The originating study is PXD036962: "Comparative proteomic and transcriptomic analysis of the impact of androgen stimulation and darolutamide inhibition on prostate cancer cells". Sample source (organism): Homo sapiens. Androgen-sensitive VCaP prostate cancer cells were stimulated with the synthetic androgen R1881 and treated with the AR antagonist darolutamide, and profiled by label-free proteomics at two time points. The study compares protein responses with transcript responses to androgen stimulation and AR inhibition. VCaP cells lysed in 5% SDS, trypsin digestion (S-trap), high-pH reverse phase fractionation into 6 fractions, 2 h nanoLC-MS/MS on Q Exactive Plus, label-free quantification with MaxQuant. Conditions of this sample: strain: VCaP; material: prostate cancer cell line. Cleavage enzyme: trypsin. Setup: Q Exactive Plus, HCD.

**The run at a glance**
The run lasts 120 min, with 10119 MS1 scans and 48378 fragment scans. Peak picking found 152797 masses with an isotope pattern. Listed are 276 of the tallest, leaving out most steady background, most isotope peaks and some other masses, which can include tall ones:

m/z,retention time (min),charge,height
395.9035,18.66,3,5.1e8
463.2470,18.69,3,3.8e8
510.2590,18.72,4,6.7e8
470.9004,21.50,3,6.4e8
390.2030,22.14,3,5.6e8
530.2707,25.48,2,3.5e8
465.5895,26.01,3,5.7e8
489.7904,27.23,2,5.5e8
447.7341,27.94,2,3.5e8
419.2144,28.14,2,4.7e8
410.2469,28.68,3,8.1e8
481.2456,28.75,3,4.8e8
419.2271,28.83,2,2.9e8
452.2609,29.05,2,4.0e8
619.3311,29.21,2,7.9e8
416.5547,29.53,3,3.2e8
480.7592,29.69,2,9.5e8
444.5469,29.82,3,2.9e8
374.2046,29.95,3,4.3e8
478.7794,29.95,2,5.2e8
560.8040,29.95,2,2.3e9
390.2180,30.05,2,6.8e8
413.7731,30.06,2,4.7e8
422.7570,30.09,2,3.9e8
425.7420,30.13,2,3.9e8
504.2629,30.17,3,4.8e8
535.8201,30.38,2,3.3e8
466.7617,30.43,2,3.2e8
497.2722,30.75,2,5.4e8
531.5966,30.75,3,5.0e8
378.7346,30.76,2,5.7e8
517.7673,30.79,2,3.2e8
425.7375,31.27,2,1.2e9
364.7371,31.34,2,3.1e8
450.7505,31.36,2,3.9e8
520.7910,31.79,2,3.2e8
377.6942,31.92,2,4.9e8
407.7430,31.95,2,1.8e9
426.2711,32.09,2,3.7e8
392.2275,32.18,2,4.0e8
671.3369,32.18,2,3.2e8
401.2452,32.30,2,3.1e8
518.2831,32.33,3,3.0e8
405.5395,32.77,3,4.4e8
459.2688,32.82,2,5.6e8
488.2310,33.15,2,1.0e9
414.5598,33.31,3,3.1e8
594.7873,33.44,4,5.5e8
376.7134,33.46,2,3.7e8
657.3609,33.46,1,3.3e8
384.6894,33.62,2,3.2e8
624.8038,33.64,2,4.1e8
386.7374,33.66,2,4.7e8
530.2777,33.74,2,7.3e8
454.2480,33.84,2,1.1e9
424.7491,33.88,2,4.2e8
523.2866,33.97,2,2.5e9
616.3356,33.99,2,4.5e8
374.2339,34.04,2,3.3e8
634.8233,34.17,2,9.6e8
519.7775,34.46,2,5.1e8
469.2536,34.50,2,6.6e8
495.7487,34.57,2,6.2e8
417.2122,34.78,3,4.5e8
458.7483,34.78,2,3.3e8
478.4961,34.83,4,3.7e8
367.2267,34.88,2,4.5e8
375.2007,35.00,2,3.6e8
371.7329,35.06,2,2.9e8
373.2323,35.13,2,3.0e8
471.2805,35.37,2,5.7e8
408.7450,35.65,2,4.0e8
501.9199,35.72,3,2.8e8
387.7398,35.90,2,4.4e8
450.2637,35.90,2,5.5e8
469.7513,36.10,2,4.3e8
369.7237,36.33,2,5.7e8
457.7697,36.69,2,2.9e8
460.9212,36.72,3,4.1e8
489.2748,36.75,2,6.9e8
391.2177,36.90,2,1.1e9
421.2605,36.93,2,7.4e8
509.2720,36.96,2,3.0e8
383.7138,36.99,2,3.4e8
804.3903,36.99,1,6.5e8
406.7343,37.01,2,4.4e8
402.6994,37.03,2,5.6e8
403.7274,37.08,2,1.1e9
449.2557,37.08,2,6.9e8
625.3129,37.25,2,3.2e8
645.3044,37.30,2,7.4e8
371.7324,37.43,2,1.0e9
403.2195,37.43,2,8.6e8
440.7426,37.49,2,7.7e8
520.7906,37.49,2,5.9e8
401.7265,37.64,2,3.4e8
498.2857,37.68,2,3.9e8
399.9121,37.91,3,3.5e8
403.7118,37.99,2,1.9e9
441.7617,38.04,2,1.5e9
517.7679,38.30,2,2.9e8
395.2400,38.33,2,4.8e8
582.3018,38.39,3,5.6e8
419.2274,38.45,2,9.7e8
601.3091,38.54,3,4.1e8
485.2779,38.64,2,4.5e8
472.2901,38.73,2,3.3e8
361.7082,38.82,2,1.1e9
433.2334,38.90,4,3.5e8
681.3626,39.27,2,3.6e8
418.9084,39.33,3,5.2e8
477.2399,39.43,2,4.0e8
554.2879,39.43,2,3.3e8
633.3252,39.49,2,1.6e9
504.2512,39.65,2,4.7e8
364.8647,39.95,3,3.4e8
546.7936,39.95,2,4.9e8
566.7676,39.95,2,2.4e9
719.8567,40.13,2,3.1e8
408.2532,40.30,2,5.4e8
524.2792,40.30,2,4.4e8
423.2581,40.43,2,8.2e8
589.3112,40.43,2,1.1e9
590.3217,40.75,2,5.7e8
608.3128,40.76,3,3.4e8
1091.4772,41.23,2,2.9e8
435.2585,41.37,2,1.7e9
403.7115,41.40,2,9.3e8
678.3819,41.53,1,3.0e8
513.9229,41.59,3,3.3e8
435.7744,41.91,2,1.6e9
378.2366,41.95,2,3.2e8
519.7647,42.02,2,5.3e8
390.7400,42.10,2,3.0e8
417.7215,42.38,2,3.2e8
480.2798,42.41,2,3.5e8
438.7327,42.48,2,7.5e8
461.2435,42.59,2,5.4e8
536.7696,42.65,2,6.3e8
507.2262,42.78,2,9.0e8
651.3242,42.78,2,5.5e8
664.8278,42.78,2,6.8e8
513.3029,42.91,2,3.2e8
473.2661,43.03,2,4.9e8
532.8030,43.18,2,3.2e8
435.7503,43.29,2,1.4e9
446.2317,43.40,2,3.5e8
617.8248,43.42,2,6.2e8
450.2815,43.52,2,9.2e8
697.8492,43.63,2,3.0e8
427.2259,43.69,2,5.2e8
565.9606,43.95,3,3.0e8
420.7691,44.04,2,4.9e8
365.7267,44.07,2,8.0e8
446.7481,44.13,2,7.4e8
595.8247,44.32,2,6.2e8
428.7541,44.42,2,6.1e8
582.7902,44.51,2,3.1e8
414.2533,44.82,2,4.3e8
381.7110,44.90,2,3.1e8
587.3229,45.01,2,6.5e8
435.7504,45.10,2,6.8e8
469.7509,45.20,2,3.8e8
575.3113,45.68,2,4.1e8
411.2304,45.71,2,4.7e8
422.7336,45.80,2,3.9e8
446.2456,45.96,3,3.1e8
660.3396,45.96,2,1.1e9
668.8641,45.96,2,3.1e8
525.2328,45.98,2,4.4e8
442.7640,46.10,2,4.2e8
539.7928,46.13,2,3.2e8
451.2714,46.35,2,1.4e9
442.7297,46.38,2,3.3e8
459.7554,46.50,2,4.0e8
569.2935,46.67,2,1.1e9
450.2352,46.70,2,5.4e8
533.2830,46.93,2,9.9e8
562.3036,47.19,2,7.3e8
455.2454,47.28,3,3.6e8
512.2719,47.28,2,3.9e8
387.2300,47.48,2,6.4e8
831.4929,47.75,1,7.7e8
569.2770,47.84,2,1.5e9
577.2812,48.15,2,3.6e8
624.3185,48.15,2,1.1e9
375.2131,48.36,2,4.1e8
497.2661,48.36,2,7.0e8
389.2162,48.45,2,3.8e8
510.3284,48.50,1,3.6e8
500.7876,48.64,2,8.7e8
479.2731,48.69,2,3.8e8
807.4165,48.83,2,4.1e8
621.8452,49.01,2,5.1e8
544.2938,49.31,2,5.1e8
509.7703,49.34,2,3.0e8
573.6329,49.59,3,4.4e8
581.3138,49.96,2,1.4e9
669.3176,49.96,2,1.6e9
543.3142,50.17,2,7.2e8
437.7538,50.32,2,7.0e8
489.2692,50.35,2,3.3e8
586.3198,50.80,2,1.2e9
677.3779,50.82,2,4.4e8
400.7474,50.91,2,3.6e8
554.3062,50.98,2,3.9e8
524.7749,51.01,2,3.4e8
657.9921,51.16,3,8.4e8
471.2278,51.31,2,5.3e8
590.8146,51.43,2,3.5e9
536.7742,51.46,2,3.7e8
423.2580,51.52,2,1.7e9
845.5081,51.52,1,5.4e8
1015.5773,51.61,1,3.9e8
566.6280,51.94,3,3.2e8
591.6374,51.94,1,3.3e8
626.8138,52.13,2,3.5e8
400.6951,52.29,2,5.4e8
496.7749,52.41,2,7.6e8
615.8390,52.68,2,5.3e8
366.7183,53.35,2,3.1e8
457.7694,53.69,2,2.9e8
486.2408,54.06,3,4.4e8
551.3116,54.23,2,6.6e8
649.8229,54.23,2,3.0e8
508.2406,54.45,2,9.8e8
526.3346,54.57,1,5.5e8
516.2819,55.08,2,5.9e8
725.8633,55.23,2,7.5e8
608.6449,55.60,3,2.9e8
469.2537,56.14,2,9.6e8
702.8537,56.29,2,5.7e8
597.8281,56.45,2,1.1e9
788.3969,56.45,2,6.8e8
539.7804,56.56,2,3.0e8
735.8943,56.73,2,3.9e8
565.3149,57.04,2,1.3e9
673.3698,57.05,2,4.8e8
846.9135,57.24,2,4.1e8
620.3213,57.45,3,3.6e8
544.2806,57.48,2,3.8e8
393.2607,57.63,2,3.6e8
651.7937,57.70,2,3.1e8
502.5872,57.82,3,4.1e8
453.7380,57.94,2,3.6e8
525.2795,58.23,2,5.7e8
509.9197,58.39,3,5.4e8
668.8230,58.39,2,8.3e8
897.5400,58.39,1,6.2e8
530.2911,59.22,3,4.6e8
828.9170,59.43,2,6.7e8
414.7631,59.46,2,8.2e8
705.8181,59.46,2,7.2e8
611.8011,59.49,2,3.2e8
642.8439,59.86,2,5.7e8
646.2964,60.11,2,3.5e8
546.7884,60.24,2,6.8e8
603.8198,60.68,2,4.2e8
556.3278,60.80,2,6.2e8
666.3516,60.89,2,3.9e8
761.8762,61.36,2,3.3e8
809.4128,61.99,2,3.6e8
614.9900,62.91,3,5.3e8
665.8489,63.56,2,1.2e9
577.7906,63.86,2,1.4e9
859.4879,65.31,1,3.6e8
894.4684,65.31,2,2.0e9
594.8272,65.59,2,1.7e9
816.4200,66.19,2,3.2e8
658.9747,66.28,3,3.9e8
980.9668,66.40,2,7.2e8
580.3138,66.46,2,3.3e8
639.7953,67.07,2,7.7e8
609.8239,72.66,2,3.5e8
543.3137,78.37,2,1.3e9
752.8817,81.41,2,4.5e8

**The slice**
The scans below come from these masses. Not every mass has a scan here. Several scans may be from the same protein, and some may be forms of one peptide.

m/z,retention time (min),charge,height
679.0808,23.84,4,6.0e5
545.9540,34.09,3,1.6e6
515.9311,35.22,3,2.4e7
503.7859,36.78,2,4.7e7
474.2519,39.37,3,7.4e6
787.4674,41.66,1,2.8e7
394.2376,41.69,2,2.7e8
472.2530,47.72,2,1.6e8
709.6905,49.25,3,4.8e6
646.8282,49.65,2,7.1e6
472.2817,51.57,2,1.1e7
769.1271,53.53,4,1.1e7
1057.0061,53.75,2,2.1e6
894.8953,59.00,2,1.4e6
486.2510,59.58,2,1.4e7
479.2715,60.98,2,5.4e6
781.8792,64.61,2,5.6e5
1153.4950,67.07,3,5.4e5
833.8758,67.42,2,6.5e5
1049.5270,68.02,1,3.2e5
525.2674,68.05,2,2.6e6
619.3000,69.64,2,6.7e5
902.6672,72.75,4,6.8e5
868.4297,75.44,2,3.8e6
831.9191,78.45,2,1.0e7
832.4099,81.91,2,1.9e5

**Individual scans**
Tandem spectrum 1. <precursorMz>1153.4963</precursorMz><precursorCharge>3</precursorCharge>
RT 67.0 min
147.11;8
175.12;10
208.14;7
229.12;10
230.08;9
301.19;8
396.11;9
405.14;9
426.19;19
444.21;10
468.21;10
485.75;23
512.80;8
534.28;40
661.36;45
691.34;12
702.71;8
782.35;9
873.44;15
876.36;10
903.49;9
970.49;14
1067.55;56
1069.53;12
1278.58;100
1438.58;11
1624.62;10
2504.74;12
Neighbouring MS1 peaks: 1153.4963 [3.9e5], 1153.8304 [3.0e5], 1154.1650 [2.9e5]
Peak assignments: 175.12 is y1 +R; 661.36 is y5; 873.44 is y7 +PD; 970.49 is y8 +P; 485.75 is y8²⁺; 1067.55 is y9 +P; 534.28 is y9²⁺; 229.12 is b2 +VE; 1438.58 is b25-H2O²⁺
Candidates:
  VEEEDEEDHM(+15.99)WGQDSTLQDTPPPDPEIFR picked at isotope +1	0.60

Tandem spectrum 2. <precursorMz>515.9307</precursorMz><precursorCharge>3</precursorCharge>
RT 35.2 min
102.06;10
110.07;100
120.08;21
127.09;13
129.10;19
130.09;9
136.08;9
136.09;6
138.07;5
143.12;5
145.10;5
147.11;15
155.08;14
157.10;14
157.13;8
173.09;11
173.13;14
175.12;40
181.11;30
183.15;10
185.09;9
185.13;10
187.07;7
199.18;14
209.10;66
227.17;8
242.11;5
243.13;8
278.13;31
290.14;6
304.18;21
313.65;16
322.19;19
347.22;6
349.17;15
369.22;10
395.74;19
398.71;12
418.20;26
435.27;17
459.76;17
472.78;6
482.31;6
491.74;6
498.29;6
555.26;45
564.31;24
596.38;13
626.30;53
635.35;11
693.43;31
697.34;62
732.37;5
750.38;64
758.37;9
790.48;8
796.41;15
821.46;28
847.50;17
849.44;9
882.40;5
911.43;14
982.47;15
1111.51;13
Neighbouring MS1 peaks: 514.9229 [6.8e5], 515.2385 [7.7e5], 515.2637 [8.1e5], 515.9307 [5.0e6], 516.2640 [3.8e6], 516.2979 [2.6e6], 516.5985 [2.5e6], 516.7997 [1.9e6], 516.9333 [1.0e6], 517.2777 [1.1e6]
Peak assignments: 175.12 is y1 +R; 290.14 is y2 +D; 418.20 is y3 +Q; 555.26 is y4 +H; 278.13 is y4²⁺; 626.30 is y5 +A; 313.65 is y5²⁺; 697.34 is y6 +A; 349.17 is y6²⁺; 796.41 is y7 +V; 398.71 is y7²⁺; 911.43 is y8 +D; 982.47 is y9 +A; 491.74 is y9²⁺; 1111.51 is y10 +E; 209.10 is b2 +HA; 322.19 is b3 +L; 435.27 is b4 +L; 564.31 is b5 +E; 635.35 is b6 +A; 750.38 is b7 +D; 849.44 is b8 +V; 304.18 is b3-H2O; 732.37 is b7-H2O; 181.11 is a2; 157.13 is internal-AL-CO; 185.13 is internal-AL; 187.07 is internal-AD; 199.18 is internal-LL-CO; 227.17 is internal-LL; 243.13 is internal-LE; 102.06 is Imm-E; 110.07 is Imm-H
Candidates:
  HALLEADVAAHQDR	0.99

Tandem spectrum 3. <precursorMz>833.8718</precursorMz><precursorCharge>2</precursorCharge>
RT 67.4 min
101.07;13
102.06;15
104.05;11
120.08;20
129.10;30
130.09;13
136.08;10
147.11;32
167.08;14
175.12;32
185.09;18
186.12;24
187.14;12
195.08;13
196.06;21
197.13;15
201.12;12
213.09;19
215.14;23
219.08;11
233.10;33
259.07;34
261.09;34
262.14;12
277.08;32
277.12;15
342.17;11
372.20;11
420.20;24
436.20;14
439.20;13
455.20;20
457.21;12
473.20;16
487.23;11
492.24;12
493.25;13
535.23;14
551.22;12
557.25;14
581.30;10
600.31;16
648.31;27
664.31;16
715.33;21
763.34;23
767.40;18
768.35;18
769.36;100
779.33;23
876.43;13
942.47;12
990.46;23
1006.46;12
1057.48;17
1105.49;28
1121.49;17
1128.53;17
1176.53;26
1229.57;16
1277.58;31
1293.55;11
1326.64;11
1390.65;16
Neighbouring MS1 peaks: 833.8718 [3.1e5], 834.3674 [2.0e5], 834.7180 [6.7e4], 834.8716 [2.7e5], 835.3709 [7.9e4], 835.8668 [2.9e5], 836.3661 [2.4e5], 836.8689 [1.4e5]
Peak assignments: 175.12 is y1 +R; 420.20 is y3 +NM; 535.23 is y4 +D; 648.31 is y5 +I; 763.34 is y6 +D; 876.43 is y7 +L; 990.46 is y8 +N; 1105.49 is y9 +D; 1176.53 is y10 +A; 1277.58 is y11 +T; 1390.65 is y12 +L; 769.36 is y13²⁺ +M(+15.99); 277.08 is b2 +EM(+15.99); 487.23 is y8-NH3²⁺; 213.09 is b2-CH4SO; 259.07 is b2-H2O; 473.20 is b4-H2O; 102.06 is a1; 104.05 is Imm-M
Candidates:
  EM(+15.99)LTADNLDIDNMR	0.99

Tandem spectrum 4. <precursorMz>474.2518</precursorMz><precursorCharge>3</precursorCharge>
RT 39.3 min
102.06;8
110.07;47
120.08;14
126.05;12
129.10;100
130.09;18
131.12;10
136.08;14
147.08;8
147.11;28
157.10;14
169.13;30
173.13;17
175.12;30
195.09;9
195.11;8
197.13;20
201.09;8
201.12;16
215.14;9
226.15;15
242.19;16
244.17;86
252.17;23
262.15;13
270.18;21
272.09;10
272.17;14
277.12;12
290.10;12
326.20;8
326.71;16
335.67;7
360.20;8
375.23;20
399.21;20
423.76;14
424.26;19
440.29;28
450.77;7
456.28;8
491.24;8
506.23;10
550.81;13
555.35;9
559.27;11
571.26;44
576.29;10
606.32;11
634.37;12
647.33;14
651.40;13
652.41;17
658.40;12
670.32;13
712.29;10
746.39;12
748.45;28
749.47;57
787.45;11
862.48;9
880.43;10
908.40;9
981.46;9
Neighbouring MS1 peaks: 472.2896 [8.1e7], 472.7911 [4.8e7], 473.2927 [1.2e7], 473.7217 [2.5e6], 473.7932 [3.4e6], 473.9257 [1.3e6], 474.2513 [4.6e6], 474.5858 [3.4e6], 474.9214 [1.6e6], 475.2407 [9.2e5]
Peak assignments: 147.11 is y1 +K; 244.17 is y2 +P; 440.29 is y4 +PV; 634.37 is y6 +GH; 862.48 is y8 +LD; 576.29 is y11²⁺ +SSD; 157.10 is b1 +(+27.99)-K; 270.18 is b2 +I; 559.27 is b5 +SSD; 981.46 is b9; 491.24 is b9²⁺; 130.09 is y1-NH3; 226.15 is y2-H2O; 326.20 is y3-NH3; 252.17 is b2-H2O; 129.10 is a1; 242.19 is a2; 272.09 is internal-SSD-H2O; 290.10 is internal-SSD; 110.07 is Imm-H
Candidates:
  (+27.99)-KISSDLDGHPVPK	0.85

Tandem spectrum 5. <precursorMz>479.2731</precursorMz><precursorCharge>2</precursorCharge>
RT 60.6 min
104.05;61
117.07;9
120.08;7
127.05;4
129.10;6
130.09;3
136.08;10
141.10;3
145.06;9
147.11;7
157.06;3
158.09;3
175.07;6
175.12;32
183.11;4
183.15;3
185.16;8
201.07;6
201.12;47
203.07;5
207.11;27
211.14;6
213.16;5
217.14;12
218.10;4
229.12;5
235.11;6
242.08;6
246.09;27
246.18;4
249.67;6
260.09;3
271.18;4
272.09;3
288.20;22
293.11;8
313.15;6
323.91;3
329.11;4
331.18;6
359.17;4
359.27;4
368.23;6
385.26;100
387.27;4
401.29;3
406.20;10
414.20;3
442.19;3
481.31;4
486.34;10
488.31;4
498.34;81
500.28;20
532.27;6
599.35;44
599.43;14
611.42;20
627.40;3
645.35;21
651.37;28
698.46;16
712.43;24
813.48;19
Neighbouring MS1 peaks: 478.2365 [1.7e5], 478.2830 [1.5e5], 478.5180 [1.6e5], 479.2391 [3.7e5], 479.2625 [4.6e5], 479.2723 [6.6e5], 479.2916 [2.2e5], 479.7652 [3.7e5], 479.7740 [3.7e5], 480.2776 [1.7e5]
Peak assignments: 175.12 is y1 +R; 288.20 is y2 +L; 401.29 is y3 +L; 498.34 is y4 +P; 249.67 is y4²⁺; 611.42 is y5 +L; 698.46 is y6 +S; 813.48 is y7 +N(+0.98); 145.06 is b2 +GS; 260.09 is b3 +N(+0.98); 158.09 is y1-NH3; 271.18 is y2-NH3; 481.31 is y4-NH3; 127.05 is b2-H2O; 242.08 is b3-H2O; 329.11 is b4-H2O; 442.19 is b5-H2O; 117.07 is a2
Candidates:
  GSN(+0.98)SLPLLR	0.99

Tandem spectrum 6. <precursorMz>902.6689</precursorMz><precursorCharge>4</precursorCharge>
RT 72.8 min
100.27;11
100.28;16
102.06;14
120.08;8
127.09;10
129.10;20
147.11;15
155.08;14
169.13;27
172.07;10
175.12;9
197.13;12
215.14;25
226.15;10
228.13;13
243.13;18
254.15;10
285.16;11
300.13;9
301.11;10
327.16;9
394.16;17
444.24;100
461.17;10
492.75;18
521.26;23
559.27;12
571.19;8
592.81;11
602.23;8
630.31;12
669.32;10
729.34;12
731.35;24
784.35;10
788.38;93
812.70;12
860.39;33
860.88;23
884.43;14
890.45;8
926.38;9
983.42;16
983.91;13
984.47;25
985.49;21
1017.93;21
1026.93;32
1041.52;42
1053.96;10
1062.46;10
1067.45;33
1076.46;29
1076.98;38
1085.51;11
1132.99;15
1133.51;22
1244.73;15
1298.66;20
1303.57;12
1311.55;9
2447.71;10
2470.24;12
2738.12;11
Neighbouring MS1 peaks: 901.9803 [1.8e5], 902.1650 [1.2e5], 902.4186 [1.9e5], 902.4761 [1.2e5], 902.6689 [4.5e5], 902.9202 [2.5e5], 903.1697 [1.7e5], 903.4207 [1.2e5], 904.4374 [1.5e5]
Peak assignments: 147.11 is y1 +K; 444.24 is y4 +PAE; 559.27 is y5 +D; 630.31 is y6 +A; 731.35 is y7 +T; 788.38 is y8 +G; 492.75 is y10²⁺ +PV; 1041.52 is y11 +G; 521.26 is y11²⁺; 729.34 is b12²⁺; 860.39 is b14²⁺ +FD; 983.42 is b16²⁺ +MD; 1026.93 is b17²⁺ +S; 1076.46 is b18²⁺ +V; 812.70 is b21³⁺ +ING; 129.10 is y1-H2O; 327.16 is b3-H2O; 784.35 is b7-NH3; 1017.93 is b17-H2O²⁺; 1067.45 is b18-H2O²⁺; 127.09 is internal-GP-CO; 155.08 is internal-GP; 169.13 is internal-PV-CO; 172.07 is internal-NG; 197.13 is internal-PV; 215.14 is internal-EL-CO; 228.13 is internal-IN; 243.13 is internal-EL; 254.15 is internal-GPV; 285.16 is internal-ING; 301.11 is internal-NGE; 102.06 is Imm-E; 120.08 is Imm-F
Candidates:
  KSEEEPTREELEFDMDSVINGEGPVGTADPAEK picked at isotope +2	0.80
  KSEEEPTREELEFDMDSVIN(+0.98)GEGPVGTADPAEK picked at isotope +1	0.10
A deamidated peptide is hard to tell from a heavier isotope of the unmodified one.

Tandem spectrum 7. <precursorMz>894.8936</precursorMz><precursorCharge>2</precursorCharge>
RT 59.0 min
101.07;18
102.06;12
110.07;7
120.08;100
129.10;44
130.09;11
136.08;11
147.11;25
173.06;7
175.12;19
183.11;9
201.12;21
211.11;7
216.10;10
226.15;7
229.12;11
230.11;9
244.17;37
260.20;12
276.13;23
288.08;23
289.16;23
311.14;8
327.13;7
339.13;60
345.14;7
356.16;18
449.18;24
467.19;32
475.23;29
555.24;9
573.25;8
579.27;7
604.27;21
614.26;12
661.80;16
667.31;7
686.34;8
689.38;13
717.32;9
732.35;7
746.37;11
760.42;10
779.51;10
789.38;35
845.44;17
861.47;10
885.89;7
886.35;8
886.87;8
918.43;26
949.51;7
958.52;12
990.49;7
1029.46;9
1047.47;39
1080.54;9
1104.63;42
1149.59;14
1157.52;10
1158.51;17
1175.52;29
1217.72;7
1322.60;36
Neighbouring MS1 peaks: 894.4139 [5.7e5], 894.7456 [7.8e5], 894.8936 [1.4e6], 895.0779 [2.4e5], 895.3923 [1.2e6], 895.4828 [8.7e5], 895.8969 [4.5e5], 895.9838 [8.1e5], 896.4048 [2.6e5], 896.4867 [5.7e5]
Peak assignments: 175.12 is y1 +R; 289.16 is y2 +N; 475.23 is y4 +GE; 604.27 is y5 +E; 789.38 is y7 +GK; 918.43 is y8 +E; 1047.47 is y9 +E; 1175.52 is y10 +Q; 1322.60 is y11 +F; 661.80 is y11²⁺; 339.13 is b2 +(+27.99)-YF; 467.19 is b3 +Q; 614.26 is b4 +F; 1029.46 is y9-H2O; 1157.52 is y10-H2O; 1158.51 is y10-NH3; 579.27 is y10-H2O²⁺; 717.32 is y12-NH3²⁺; 449.18 is b3-H2O; 311.14 is a2; 885.89 is prec-H2O²⁺; 276.13 is internal-FQ; 101.07 is Imm-Q; 102.06 is Imm-E; 120.08 is Imm-F; 136.08 is Imm-Y
Candidates:
  (+27.99)-YFQFQEEGKEGENR	0.85

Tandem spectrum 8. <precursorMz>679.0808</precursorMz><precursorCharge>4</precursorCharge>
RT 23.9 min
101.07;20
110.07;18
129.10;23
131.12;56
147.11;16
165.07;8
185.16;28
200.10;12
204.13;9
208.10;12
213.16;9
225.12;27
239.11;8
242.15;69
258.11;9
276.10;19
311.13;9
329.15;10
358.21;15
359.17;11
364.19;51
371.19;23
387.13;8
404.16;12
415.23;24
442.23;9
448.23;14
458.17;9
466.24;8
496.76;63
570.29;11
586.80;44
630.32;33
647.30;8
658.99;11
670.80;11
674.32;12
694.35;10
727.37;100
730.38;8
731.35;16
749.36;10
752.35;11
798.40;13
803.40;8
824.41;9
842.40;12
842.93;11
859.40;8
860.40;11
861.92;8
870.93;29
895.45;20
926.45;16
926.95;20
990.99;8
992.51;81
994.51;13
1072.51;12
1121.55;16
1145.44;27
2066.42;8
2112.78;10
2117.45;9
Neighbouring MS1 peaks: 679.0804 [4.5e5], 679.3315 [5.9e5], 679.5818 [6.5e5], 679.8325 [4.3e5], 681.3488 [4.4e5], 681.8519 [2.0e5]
Peak assignments: 147.11 is y1 +K; 204.13 is y2 +G; 358.21 is y4 +PG; 415.23 is y5 +G; 630.32 is y7 +SQ; 727.37 is y8 +P; 364.19 is y8²⁺; 895.45 is y10 +PA; 448.23 is y10²⁺; 992.51 is y11 +P; 496.76 is y11²⁺; 1121.55 is y12 +E; 870.93 is y18²⁺; 1072.51 is y21²⁺ +M(+15.99)QQ; 242.15 is b2 +LQ; 371.19 is b3 +E; 442.23 is b4 +A; 570.29 is b5 +Q; 129.10 is y1-H2O; 861.92 is y18-H2O²⁺; 926.45 is y19-NH3²⁺; 225.12 is b2-NH3; 200.10 is internal-AQ; 258.11 is internal-QE; 276.10 is internal-QM(+15.99); 311.13 is internal-QEA-H2O; 329.15 is internal-QEA; 404.16 is internal-QM(+15.99)Q; 466.24 is internal-EAHK; 101.07 is Imm-Q; 110.07 is Imm-H; 926.95 is y19-NH3²⁺ 13C
Candidates:
  LQEAQM(+15.99)QQGPEAHKEPPAPSQGPGGK	0.99

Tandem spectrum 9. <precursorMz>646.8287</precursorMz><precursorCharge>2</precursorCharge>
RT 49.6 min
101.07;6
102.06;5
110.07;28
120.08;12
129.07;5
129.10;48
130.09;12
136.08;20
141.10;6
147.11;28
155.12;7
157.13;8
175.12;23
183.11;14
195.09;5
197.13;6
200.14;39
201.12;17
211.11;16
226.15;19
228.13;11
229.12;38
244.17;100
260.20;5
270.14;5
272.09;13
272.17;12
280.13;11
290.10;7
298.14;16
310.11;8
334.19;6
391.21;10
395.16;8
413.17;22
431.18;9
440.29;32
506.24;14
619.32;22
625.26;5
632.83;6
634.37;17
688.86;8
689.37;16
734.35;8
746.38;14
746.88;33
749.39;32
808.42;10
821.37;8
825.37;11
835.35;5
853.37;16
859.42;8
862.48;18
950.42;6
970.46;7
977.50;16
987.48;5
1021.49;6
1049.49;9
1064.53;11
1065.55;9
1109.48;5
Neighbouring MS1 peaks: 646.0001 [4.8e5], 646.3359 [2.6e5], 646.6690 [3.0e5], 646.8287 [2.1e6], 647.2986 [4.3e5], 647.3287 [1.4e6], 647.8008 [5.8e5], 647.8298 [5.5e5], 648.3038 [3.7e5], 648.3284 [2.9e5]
Relative to scan 4, this peptide measures about 128.09 Da lighter. Recurring here: scan 4's y1, y2, y4, y6 and y8. Moved by the same mass: scan 4's b5 to 431.18 (b4 here), b9 to 853.37 (b8 here).
Peak assignments: 147.11 is y1 +K; 244.17 is y2 +P; 440.29 is y4 +PV; 634.37 is y6 +GH; 749.39 is y7 +D; 862.48 is y8 +L; 977.50 is y9 +D; 1064.53 is y10 +S; 229.12 is b2 +(+27.99)-IS; 431.18 is b4 +SD; 853.37 is b8; 950.42 is b9 +P; 1049.49 is b10 +V; 129.10 is y1-H2O; 130.09 is y1-NH3; 226.15 is y2-H2O; 211.11 is b2-H2O; 298.14 is b3-H2O; 413.17 is b4-H2O; 835.35 is b8-H2O; 201.12 is a2; 825.37 is a8; 1021.49 is a10; 195.09 is internal-GH; 197.13 is internal-PV; 272.09 is internal-SSD-H2O; 290.10 is internal-SSD; 310.11 is internal-DGH; 334.19 is internal-HPV; 391.21 is internal-GHPV; 110.07 is Imm-H
Candidates:
  (+27.99)-ISSDLDGHPVPK	0.85

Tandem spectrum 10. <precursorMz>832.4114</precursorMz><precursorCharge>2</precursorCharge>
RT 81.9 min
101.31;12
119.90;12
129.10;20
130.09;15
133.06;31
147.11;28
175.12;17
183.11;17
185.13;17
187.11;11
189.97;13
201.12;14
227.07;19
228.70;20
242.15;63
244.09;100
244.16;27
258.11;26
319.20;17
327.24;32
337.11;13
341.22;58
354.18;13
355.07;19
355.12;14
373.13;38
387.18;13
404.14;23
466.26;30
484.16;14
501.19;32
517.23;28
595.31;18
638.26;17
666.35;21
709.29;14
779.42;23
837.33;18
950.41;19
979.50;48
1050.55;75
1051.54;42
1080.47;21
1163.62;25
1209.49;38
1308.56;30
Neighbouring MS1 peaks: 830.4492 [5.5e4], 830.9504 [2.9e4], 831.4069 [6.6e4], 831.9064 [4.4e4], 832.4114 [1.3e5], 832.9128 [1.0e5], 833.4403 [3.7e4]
Peak assignments: 147.11 is y1 +K; 319.20 is y3 +TA; 466.26 is y4 +F; 595.31 is y5 +E; 666.35 is y6 +A; 779.42 is y7 +L; 979.50 is y9 +AE; 1050.55 is y10 +A; 1163.62 is y11 +L; 244.09 is b2 +N(+0.98)Q; 373.13 is b3 +E; 501.19 is b4 +Q; 129.10 is y1-H2O; 130.09 is y1-NH3; 201.12 is y2-NH3; 227.07 is b2-NH3; 355.12 is b3-H2O; 484.16 is b4-NH3; 185.13 is internal-LA; 242.15 is internal-QL; 258.11 is internal-QE
Candidates:
  N(+0.98)QEQLAAELAEFTAK	0.85
  NQ(+0.98)EQLAAELAEFTAK	0.15
These differ only in where the modification sits.

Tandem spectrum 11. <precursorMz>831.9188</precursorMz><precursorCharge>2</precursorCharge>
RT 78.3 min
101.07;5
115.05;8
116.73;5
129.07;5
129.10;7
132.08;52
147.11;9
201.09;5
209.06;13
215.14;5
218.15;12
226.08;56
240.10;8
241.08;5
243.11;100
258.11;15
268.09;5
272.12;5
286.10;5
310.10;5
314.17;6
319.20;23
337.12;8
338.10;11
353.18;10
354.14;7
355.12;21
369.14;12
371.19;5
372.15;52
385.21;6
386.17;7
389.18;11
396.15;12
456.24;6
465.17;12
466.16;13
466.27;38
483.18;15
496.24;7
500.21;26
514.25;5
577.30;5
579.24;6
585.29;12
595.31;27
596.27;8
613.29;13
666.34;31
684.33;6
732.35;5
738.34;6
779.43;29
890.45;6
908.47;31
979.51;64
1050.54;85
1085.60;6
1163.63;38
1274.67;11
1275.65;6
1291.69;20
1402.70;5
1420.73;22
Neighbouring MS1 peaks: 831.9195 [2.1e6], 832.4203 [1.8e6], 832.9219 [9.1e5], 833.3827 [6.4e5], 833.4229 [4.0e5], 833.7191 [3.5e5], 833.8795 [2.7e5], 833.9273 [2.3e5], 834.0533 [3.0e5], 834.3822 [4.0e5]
Compared with scan 10, this peptide measures about 0.99 Da lighter. Recurring here: scan 10's y3, y4, y5, y6, y7, y9, y10 and y11. Moved by the same mass: scan 10's b2 to 243.11, b3 to 372.15, b4 to 500.21.
Peak assignments: 147.11 is y1 +K; 218.15 is y2 +A; 319.20 is y3 +T; 466.27 is y4 +F; 595.31 is y5 +E; 666.34 is y6 +A; 779.43 is y7 +L; 908.47 is y8 +E; 979.51 is y9 +A; 1050.54 is y10 +A; 1163.63 is y11 +L; 1291.69 is y12 +Q; 1420.73 is y13 +E; 243.11 is b2 +NQ; 372.15 is b3 +E; 500.21 is b4 +Q; 613.29 is b5 +L; 684.33 is b6 +A; 129.10 is y1-H2O; 577.30 is y5-H2O; 890.45 is y8-H2O; 1274.67 is y12-NH3; 226.08 is b2-NH3; 354.14 is b3-H2O; 355.12 is b3-NH3; 483.18 is b4-NH3; 596.27 is b5-NH3; 738.34 is b7-NH3; 201.09 is internal-AE; 240.10 is internal-QE-H2O; 258.11 is internal-QE; 272.12 is internal-AAE; 314.17 is internal-AEL; 353.18 is internal-EQL-H2O; 371.19 is internal-EQL; 385.21 is internal-LAAE; 386.17 is internal-QEQ; 101.07 is Imm-Q
Candidates:
  NQEQLAAELAEFTAK	0.99

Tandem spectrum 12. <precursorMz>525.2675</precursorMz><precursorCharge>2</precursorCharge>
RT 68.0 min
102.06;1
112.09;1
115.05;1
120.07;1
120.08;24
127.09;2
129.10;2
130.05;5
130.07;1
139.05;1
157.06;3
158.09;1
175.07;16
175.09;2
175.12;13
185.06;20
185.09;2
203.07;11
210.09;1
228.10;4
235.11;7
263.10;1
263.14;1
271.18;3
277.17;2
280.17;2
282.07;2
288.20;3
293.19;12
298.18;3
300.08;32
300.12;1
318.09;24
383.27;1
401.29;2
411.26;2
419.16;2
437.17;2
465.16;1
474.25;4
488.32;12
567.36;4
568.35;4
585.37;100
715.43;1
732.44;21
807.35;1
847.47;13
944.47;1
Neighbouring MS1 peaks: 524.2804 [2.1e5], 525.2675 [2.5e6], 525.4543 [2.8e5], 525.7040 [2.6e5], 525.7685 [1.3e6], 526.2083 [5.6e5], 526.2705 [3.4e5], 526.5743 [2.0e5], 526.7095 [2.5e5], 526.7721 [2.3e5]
Peak assignments: 175.12 is y1 +R; 288.20 is y2 +L; 401.29 is y3 +I; 488.32 is y4 +S; 585.37 is y5 +P; 293.19 is y5²⁺; 732.44 is y6 +F; 847.47 is y7 +D; 203.07 is b2 +DS; 318.09 is b3 +D; 465.16 is b4 +F; 158.09 is y1-NH3; 271.18 is y2-NH3; 567.36 is y5-H2O; 568.35 is y5-NH3; 185.06 is b2-H2O; 300.08 is b3-H2O; 175.07 is a2; 437.17 is a4; 185.09 is internal-PS; 235.11 is internal-DF-CO; 263.10 is internal-DF; 280.17 is internal-PSI-H2O; 298.18 is internal-PSI; 411.26 is internal-PSIL; 112.09 is Imm-R-NH3; 120.08 is Imm-F
Candidates:
  DSDFPSILR	0.99

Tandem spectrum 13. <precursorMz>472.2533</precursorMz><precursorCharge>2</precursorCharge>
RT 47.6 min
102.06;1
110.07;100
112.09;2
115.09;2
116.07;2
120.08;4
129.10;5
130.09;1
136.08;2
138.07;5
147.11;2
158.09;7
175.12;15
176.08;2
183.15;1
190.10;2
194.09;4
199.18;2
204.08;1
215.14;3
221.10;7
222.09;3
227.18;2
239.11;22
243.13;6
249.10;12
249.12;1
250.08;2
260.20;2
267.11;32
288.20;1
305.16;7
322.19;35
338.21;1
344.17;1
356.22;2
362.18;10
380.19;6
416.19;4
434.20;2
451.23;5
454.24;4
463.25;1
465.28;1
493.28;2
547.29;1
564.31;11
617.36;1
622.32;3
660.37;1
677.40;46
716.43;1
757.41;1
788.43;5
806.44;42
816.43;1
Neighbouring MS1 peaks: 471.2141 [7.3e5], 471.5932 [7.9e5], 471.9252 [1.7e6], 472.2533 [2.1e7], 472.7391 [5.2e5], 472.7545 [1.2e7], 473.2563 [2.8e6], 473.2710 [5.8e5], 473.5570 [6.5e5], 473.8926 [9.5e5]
Peak assignments: 175.12 is y1 +R; 322.19 is y2 +F; 451.23 is y3 +E; 564.31 is y4 +I; 677.40 is y5 +L; 806.44 is y6 +E; 267.11 is b2 +HE; 380.19 is b3 +L; 493.28 is b4 +I; 622.32 is b5 +E; 158.09 is y1-NH3; 305.16 is y2-NH3; 434.20 is y3-NH3; 547.29 is y4-NH3; 660.37 is y5-NH3; 788.43 is y6-H2O; 249.10 is b2-H2O; 362.18 is b3-H2O; 239.11 is a2; 465.28 is a4; 463.25 is prec-H2O²⁺; 199.18 is internal-LI-CO; 215.14 is internal-EL-CO; 227.18 is internal-LI; 243.13 is internal-EL; 338.21 is internal-ELI-H2O; 356.22 is internal-ELI; 102.06 is Imm-E; 110.07 is Imm-H; 112.09 is Imm-R-NH3; 120.08 is Imm-F
Candidates:
  HELIEFR	0.99

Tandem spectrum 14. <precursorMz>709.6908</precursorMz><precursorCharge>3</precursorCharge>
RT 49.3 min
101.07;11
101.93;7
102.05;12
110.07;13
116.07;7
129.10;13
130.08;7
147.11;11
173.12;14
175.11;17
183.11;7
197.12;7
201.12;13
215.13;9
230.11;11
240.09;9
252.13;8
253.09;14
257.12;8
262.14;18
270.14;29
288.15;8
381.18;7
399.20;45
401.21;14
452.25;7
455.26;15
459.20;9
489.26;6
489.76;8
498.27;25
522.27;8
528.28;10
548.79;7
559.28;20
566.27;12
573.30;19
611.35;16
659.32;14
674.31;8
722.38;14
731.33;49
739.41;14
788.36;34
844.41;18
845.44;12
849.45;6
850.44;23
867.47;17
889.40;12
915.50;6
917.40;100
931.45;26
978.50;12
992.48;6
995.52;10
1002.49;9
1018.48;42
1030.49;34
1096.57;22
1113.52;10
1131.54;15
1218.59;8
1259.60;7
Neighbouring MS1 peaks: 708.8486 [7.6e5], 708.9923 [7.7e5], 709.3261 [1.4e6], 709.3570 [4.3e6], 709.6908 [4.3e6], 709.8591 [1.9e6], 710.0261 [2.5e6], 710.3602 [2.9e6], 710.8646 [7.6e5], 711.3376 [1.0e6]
Peak assignments: none
Candidates: no peptide assigned

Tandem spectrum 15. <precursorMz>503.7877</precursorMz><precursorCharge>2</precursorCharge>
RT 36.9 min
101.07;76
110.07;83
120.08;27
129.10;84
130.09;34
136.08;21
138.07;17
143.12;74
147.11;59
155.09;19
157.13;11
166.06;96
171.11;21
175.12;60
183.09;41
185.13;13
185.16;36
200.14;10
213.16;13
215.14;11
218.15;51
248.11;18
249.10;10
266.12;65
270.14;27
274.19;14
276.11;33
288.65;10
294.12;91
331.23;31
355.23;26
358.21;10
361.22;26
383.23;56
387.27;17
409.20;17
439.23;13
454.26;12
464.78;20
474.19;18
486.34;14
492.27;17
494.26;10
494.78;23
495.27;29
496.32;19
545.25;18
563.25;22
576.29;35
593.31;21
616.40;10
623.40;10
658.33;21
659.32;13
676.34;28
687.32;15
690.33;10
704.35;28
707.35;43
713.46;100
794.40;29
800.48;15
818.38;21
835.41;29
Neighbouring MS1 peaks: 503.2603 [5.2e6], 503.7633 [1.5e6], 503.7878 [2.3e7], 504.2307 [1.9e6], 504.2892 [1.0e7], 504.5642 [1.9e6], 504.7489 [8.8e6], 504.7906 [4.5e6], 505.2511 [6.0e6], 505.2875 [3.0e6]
Peak assignments: 147.11 is y1 +K; 218.15 is y2 +A; 331.23 is y3 +I; 616.40 is y6 +TAI; 713.46 is y7 +P; 166.06 is b1 +(+27.99)-H; 294.12 is b2 +Q; 563.25 is b5 +PTA; 676.34 is b6 +I; 129.10 is y1-H2O; 130.09 is y1-NH3; 200.14 is y2-H2O; 276.11 is b2-H2O; 545.25 is b5-H2O; 658.33 is b6-H2O; 659.32 is b6-NH3; 138.07 is a1; 266.12 is a2; 494.78 is prec-H2O²⁺; 495.27 is prec-NH3²⁺; 157.13 is internal-AI-CO; 185.13 is internal-AI; 270.14 is internal-PTA; 383.23 is internal-PTAI; 496.32 is internal-PTAII; 101.07 is Imm-Q; 110.07 is Imm-H
Candidates:
  (+27.99)-HQPTAIIAK	0.90

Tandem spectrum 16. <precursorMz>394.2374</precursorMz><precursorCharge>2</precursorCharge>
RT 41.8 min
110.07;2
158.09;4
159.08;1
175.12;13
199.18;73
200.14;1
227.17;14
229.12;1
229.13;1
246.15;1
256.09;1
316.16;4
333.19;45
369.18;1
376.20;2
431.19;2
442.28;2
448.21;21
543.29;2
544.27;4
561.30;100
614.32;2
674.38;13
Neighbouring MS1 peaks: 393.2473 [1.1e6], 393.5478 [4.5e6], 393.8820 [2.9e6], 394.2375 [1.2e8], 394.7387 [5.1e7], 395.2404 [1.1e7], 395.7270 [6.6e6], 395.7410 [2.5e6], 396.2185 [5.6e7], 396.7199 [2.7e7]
Peak assignments: 175.12 is y1 +R; 246.15 is y2 +A; 333.19 is y3 +S; 448.21 is y4 +D; 561.30 is y5 +L; 674.38 is y6 +I; 227.17 is b2 +LI; 158.09 is y1-NH3; 229.13 is y2-NH3; 316.16 is y3-NH3; 431.19 is y4-NH3; 543.29 is y5-H2O; 544.27 is y5-NH3; 199.18 is a2; 159.08 is internal-SA; 229.12 is internal-LD
Candidates:
  LILDSAR	0.99

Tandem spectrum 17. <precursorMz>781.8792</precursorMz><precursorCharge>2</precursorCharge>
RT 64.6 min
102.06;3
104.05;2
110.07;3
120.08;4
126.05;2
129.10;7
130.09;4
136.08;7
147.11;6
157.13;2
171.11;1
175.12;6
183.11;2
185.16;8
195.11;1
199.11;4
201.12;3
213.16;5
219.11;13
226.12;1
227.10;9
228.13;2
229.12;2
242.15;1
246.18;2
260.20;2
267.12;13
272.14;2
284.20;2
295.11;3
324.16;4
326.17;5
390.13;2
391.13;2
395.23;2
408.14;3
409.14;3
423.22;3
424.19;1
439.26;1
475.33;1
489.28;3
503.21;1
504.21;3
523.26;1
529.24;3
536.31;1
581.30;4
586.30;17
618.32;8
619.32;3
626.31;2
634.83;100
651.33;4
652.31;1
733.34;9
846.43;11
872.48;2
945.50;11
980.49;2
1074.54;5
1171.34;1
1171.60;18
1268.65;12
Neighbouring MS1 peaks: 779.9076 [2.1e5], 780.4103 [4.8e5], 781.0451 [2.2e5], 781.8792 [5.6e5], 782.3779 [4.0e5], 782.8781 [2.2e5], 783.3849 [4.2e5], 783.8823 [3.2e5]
Peak assignments: 175.12 is y1 +R; 489.28 is y4 +SLN; 618.32 is y5 +E; 733.34 is y6 +D; 846.43 is y7 +L; 945.50 is y8 +V; 1074.54 is y9 +E; 1171.60 is y10 +P; 586.30 is y10²⁺; 1268.65 is y11 +P; 634.83 is y11²⁺; 295.11 is b2 +YM; 272.14 is y2-NH3; 626.31 is y11-NH3²⁺; 267.12 is a2; 183.11 is internal-SL-H2O; 185.16 is internal-VL-CO; 195.11 is internal-PP; 199.11 is internal-PE-CO; 201.12 is internal-SL; 213.16 is internal-VL; 227.10 is internal-PE; 228.13 is internal-LN; 229.12 is internal-EV; 324.16 is internal-PPE; 326.17 is internal-PEV; 423.22 is internal-PPEV; 439.26 is internal-PEVL; 536.31 is internal-PPEVL; 651.33 is internal-PPEVLD; 102.06 is Imm-E; 104.05 is Imm-M; 136.08 is Imm-Y
Candidates:
  YMPPEVLDESLNR	0.99

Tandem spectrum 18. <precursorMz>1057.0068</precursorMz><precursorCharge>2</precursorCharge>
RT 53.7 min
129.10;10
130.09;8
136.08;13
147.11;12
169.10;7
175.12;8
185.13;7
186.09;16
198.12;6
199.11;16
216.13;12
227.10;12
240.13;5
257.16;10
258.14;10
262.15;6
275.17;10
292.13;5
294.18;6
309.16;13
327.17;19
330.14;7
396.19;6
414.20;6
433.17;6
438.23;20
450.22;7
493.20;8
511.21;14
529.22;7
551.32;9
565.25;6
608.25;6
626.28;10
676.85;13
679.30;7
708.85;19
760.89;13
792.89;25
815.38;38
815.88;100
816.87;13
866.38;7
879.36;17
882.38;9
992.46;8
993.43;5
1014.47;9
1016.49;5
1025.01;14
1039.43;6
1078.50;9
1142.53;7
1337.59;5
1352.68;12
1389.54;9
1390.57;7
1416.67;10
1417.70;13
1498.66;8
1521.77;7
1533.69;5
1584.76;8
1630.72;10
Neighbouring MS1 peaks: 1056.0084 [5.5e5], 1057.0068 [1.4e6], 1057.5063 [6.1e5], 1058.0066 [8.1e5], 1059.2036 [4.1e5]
Peak assignments: 147.11 is y1 +K; 275.17 is y2 +Q; 438.23 is y3 +Y; 551.32 is y4 +I; 1078.50 is y8; 708.85 is y11²⁺ +PLQ; 792.89 is y13²⁺ +PA; 199.11 is b2 +(+27.99)-LG; 327.17 is b3 +Q; 414.20 is b4 +S; 529.22 is b5 +D; 626.28 is b6 +P; 129.10 is y1-H2O; 130.09 is y1-NH3; 257.16 is y2-H2O; 258.14 is y2-NH3; 676.85 is y11-CH4SO²⁺; 760.89 is y13-CH4SO²⁺; 309.16 is b3-H2O; 396.19 is b4-H2O; 511.21 is b5-H2O; 679.30 is b7-H2O; 1025.01 is prec-CH4SO²⁺; 136.08 is Imm-Y
Candidates:
  (+27.99)-LGQSDPAPLQHQM(+15.99)DIYQK	0.85

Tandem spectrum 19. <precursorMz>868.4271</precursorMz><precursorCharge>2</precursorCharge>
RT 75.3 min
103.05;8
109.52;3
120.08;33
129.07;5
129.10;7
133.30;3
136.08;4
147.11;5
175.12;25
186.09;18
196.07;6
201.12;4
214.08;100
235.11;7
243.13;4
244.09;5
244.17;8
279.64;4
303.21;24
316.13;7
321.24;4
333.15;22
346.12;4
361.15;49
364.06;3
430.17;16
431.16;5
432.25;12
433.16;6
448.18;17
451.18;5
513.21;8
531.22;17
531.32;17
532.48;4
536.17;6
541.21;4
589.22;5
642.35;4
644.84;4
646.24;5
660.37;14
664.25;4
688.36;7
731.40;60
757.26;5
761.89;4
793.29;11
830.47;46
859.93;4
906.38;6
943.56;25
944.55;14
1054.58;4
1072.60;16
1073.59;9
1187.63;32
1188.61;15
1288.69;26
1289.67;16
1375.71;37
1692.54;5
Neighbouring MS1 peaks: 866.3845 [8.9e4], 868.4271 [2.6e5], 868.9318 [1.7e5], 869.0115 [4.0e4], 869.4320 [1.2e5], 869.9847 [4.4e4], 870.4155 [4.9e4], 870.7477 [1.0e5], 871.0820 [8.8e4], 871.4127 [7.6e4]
Peak assignments: 175.12 is y1 +R; 303.21 is y2 +K; 432.25 is y3 +E; 531.32 is y4 +V; 660.37 is y5 +E; 731.40 is y6 +A; 830.47 is y7 +V; 943.56 is y8 +L; 1072.60 is y9 +E; 1187.63 is y10 +D; 644.84 is y11²⁺ +T; 1375.71 is y12 +S; 688.36 is y12²⁺; 761.89 is y13²⁺ +F; 214.08 is b2 +(+27.99)-GQ; 361.15 is b3 +F; 448.18 is b4 +S; 664.25 is b6 +TD; 793.29 is b7 +E; 906.38 is b8 +L; 642.35 is y5-H2O; 1054.58 is y9-H2O; 196.07 is b2-H2O; 430.17 is b4-H2O; 431.16 is b4-NH3; 531.22 is b5-H2O; 646.24 is b6-H2O; 186.09 is a2; 333.15 is a3; 235.11 is internal-FS; 243.13 is internal-EL; 346.12 is internal-TDE; 433.16 is internal-STDE; 451.18 is internal-FSTD; 120.08 is Imm-F
Candidates:
  (+27.99)-GQFSTDELVAEVEKR	0.90

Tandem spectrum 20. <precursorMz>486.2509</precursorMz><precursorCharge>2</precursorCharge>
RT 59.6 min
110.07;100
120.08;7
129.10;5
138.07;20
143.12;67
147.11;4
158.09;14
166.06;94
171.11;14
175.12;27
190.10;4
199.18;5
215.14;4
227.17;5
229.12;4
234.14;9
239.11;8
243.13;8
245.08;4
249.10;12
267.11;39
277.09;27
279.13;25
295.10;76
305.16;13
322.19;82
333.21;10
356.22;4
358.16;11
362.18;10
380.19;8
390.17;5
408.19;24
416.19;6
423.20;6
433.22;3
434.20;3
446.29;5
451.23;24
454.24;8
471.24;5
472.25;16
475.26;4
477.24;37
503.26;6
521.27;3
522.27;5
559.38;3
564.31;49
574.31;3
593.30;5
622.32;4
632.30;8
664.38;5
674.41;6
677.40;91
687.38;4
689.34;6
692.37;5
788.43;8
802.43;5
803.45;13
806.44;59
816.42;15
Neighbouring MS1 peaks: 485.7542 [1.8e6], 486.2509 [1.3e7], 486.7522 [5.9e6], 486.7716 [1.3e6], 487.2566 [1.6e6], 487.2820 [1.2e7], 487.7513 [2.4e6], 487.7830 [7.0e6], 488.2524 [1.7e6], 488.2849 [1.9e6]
Relative to scan 13, the neutral mass is about 28.00 Da heavier. Recurring here: that scan's y1, y2, y3, y4, y5 and y6. Moved by the same mass: that scan's b2 to 295.10, b3 to 408.19, b4 to 521.27.
Peak assignments: 175.12 is y1 +R; 322.19 is y2 +F; 451.23 is y3 +E; 564.31 is y4 +I; 677.40 is y5 +L; 806.44 is y6 +E; 166.06 is b1 +(+27.99)-H; 295.10 is b2 +E; 408.19 is b3 +L; 521.27 is b4 +I; 158.09 is y1-NH3; 305.16 is y2-NH3; 433.22 is y3-H2O; 434.20 is y3-NH3; 788.43 is y6-H2O; 277.09 is b2-H2O; 390.17 is b3-H2O; 503.26 is b4-H2O; 632.30 is b5-H2O; 138.07 is a1; 267.11 is a2; 380.19 is a3; 477.24 is prec-H2O²⁺; 199.18 is internal-LI-CO; 215.14 is internal-EL-CO; 227.17 is internal-LI; 243.13 is internal-EL; 356.22 is internal-ELI; 110.07 is Imm-H; 120.08 is Imm-F
Candidates:
  (+27.99)-HELIEFR	0.90

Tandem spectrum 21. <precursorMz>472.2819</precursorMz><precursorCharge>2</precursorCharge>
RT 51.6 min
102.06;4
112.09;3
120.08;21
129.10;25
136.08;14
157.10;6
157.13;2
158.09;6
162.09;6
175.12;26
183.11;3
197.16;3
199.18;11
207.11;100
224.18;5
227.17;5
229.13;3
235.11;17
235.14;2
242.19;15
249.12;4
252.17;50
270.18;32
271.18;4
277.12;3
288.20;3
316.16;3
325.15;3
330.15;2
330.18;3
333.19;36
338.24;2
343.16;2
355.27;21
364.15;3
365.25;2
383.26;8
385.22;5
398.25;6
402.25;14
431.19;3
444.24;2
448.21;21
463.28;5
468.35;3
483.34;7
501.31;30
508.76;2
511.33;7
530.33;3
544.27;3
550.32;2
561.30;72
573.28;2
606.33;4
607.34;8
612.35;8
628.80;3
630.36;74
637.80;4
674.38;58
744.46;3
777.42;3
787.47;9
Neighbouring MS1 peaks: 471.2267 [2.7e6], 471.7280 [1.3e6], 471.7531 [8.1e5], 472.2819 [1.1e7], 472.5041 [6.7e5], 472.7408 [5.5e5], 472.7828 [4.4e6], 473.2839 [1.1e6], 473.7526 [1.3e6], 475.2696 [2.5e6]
Compared with scan 16, the neutral mass is about 156.09 Da heavier. Shared peaks include scan 16's y1, y3, y4, y5 and y6. Shifted by that mass: scan 16's b2 to 383.26 (b3 here).
Peak assignments: 175.12 is y1 +R; 333.19 is y3 +SA; 448.21 is y4 +D; 561.30 is y5 +L; 674.38 is y6 +I; 787.47 is y7 +L; 157.10 is b1 +(+27.99)-K; 270.18 is b2 +L; 383.26 is b3 +I; 158.09 is y1-NH3; 316.16 is y3-NH3; 431.19 is y4-NH3; 544.27 is y5-NH3; 252.17 is b2-H2O; 365.25 is b3-H2O; 129.10 is a1; 242.19 is a2; 355.27 is a3; 463.28 is prec-H2O²⁺; 199.18 is internal-LI-CO; 227.17 is internal-LI; 112.09 is Imm-R-NH3
Candidates:
  (+27.99)-KLILDSAR	0.75
  K(+27.99)LILDSAR	0.15
These differ only in where the modification sits.

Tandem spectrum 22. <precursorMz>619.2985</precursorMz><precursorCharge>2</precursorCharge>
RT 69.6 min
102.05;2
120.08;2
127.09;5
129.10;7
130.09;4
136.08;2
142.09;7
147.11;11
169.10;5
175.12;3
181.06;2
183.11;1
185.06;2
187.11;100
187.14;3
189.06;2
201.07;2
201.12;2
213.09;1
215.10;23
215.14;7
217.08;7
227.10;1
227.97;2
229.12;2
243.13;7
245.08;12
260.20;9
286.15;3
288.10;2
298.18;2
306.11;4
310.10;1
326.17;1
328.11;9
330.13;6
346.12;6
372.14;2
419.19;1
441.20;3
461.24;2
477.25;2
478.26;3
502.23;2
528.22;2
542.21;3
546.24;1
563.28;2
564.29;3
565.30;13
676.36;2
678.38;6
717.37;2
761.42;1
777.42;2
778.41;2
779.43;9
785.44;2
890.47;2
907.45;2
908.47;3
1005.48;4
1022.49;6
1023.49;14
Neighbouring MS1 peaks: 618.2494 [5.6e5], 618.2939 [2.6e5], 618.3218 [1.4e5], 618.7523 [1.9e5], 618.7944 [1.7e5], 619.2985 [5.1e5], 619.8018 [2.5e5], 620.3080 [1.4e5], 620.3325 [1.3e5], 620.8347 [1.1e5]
Peak assignments: 147.11 is y1 +K; 260.20 is y2 +I; 478.26 is y3 +W(+31.99); 565.30 is y4 +S; 678.38 is y5 +I; 779.43 is y6 +T; 908.47 is y7 +E; 1023.49 is y8 +D; 215.10 is b2 +DV; 330.13 is b3 +D; 129.10 is y1-H2O; 130.09 is y1-NH3; 461.24 is y3-NH3; 761.42 is y6-H2O; 890.47 is y7-H2O; 542.21 is b5-H2O; 187.11 is a2; 183.11 is internal-IS-H2O; 187.14 is internal-TI-CO; 201.12 is internal-IS; 215.14 is internal-TI; 217.08 is internal-DE-CO; 245.08 is internal-DE; 288.10 is internal-SW(+31.99)-H2O; 306.11 is internal-SW(+31.99); 328.11 is internal-DET-H2O; 346.12 is internal-DET; 419.19 is internal-ISW(+31.99); 102.05 is Imm-E
Candidates:
  DVDETISW(+31.99)IK	0.90

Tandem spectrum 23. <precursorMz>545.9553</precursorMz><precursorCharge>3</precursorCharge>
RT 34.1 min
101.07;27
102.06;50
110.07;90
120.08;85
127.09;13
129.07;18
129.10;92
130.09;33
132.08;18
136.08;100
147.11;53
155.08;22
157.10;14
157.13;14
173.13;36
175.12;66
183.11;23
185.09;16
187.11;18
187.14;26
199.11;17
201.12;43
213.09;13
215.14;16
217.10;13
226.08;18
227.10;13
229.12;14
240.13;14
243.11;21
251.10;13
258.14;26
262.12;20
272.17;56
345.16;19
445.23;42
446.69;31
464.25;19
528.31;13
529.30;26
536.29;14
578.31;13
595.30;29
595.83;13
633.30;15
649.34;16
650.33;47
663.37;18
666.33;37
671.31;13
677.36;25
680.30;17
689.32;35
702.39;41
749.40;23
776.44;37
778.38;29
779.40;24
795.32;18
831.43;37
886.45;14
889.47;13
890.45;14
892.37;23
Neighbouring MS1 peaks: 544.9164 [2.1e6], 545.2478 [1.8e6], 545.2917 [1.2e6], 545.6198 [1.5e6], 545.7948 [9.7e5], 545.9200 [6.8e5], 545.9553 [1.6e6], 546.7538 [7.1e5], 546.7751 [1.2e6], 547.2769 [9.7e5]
Peak assignments: none
Candidates: unidentified

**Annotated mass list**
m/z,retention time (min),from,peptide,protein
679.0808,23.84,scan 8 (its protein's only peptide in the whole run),LQEAQM(+15.99)QQGPEAHKEPPAPSQGPGGK,GLE1 (rests on one peptide)
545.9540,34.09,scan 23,not assigned,-
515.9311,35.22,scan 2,HALLEADVAAHQDR,SPTAN1
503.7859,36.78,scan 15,(+27.99)-HQPTAIIAK,TKT
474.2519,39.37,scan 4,(+27.99)-KISSDLDGHPVPK,TKT
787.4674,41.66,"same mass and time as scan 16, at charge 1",LILDSAR,TKT
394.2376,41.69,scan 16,LILDSAR,TKT
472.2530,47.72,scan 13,HELIEFR,CLTC
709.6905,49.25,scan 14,not assigned,-
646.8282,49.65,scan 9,(+27.99)-ISSDLDGHPVPK,TKT
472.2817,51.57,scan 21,(+27.99)-KLILDSAR (site uncertain),TKT
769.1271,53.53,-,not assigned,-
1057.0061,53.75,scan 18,(+27.99)-LGQSDPAPLQHQM(+15.99)DIYQK,TKT
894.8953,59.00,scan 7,(+27.99)-YFQFQEEGKEGENR,ARPC2
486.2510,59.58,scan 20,(+27.99)-HELIEFR,CLTC
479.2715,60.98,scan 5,GSN(+0.98)SLPLLR,TMEM33
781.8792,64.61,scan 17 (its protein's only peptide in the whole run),YMPPEVLDESLNR,BMPR1B (rests on one peptide)
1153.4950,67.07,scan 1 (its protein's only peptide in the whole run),VEEEDEEDHM(+15.99)WGQDSTLQDTPPPDPEIFR picked at isotope +1 (uncertain),"ZKSCAN1, if the peptide is right (rests on one peptide)"
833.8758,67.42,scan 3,EM(+15.99)LTADNLDIDNMR,PUS7
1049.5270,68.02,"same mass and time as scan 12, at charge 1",DSDFPSILR,TRPM4
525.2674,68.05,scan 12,DSDFPSILR,TRPM4
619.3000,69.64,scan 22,DVDETISW(+31.99)IK,SPTAN1
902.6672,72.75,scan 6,KSEEEPTREELEFDMDSVINGEGPVGTADPAEK picked at isotope +2 (uncertain),TRPM4
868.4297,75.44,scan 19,(+27.99)-GQFSTDELVAEVEKR,CLTC (or a close relative)
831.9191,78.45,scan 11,NQEQLAAELAEFTAK,RDX
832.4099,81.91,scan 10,N(+0.98)QEQLAAELAEFTAK (site uncertain),RDX

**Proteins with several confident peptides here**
- Scans 2 and 22: 2 peptides of Spectrin alpha chain, non-erythrocytic 1 (SPTAN1, Q13813). These scans cover residues 263-272 and 720-733 of its 2472 residues.
- Scans 4, 9, 15, 16, 18 and 21: 6 peptides of Transketolase (TKT, P29401). These scans cover residues 102-114, 187-204, 233-241 and 543-550 of its 623 residues.
- Scans 6 and 12: 2 peptides of Transient receptor potential cation channel subfamily M member 4 (TRPM4, Q8TD43). These scans cover residues 712-744 and 956-964 of its 1214 residues.
- Scans 13, 19 and 20: 2 peptides of Clathrin heavy chain 1 (CLTC, Q00610). These scans cover residues 838-852 and 1502-1508 of its 1675 residues. 1 of the peptides could also come from a close relative.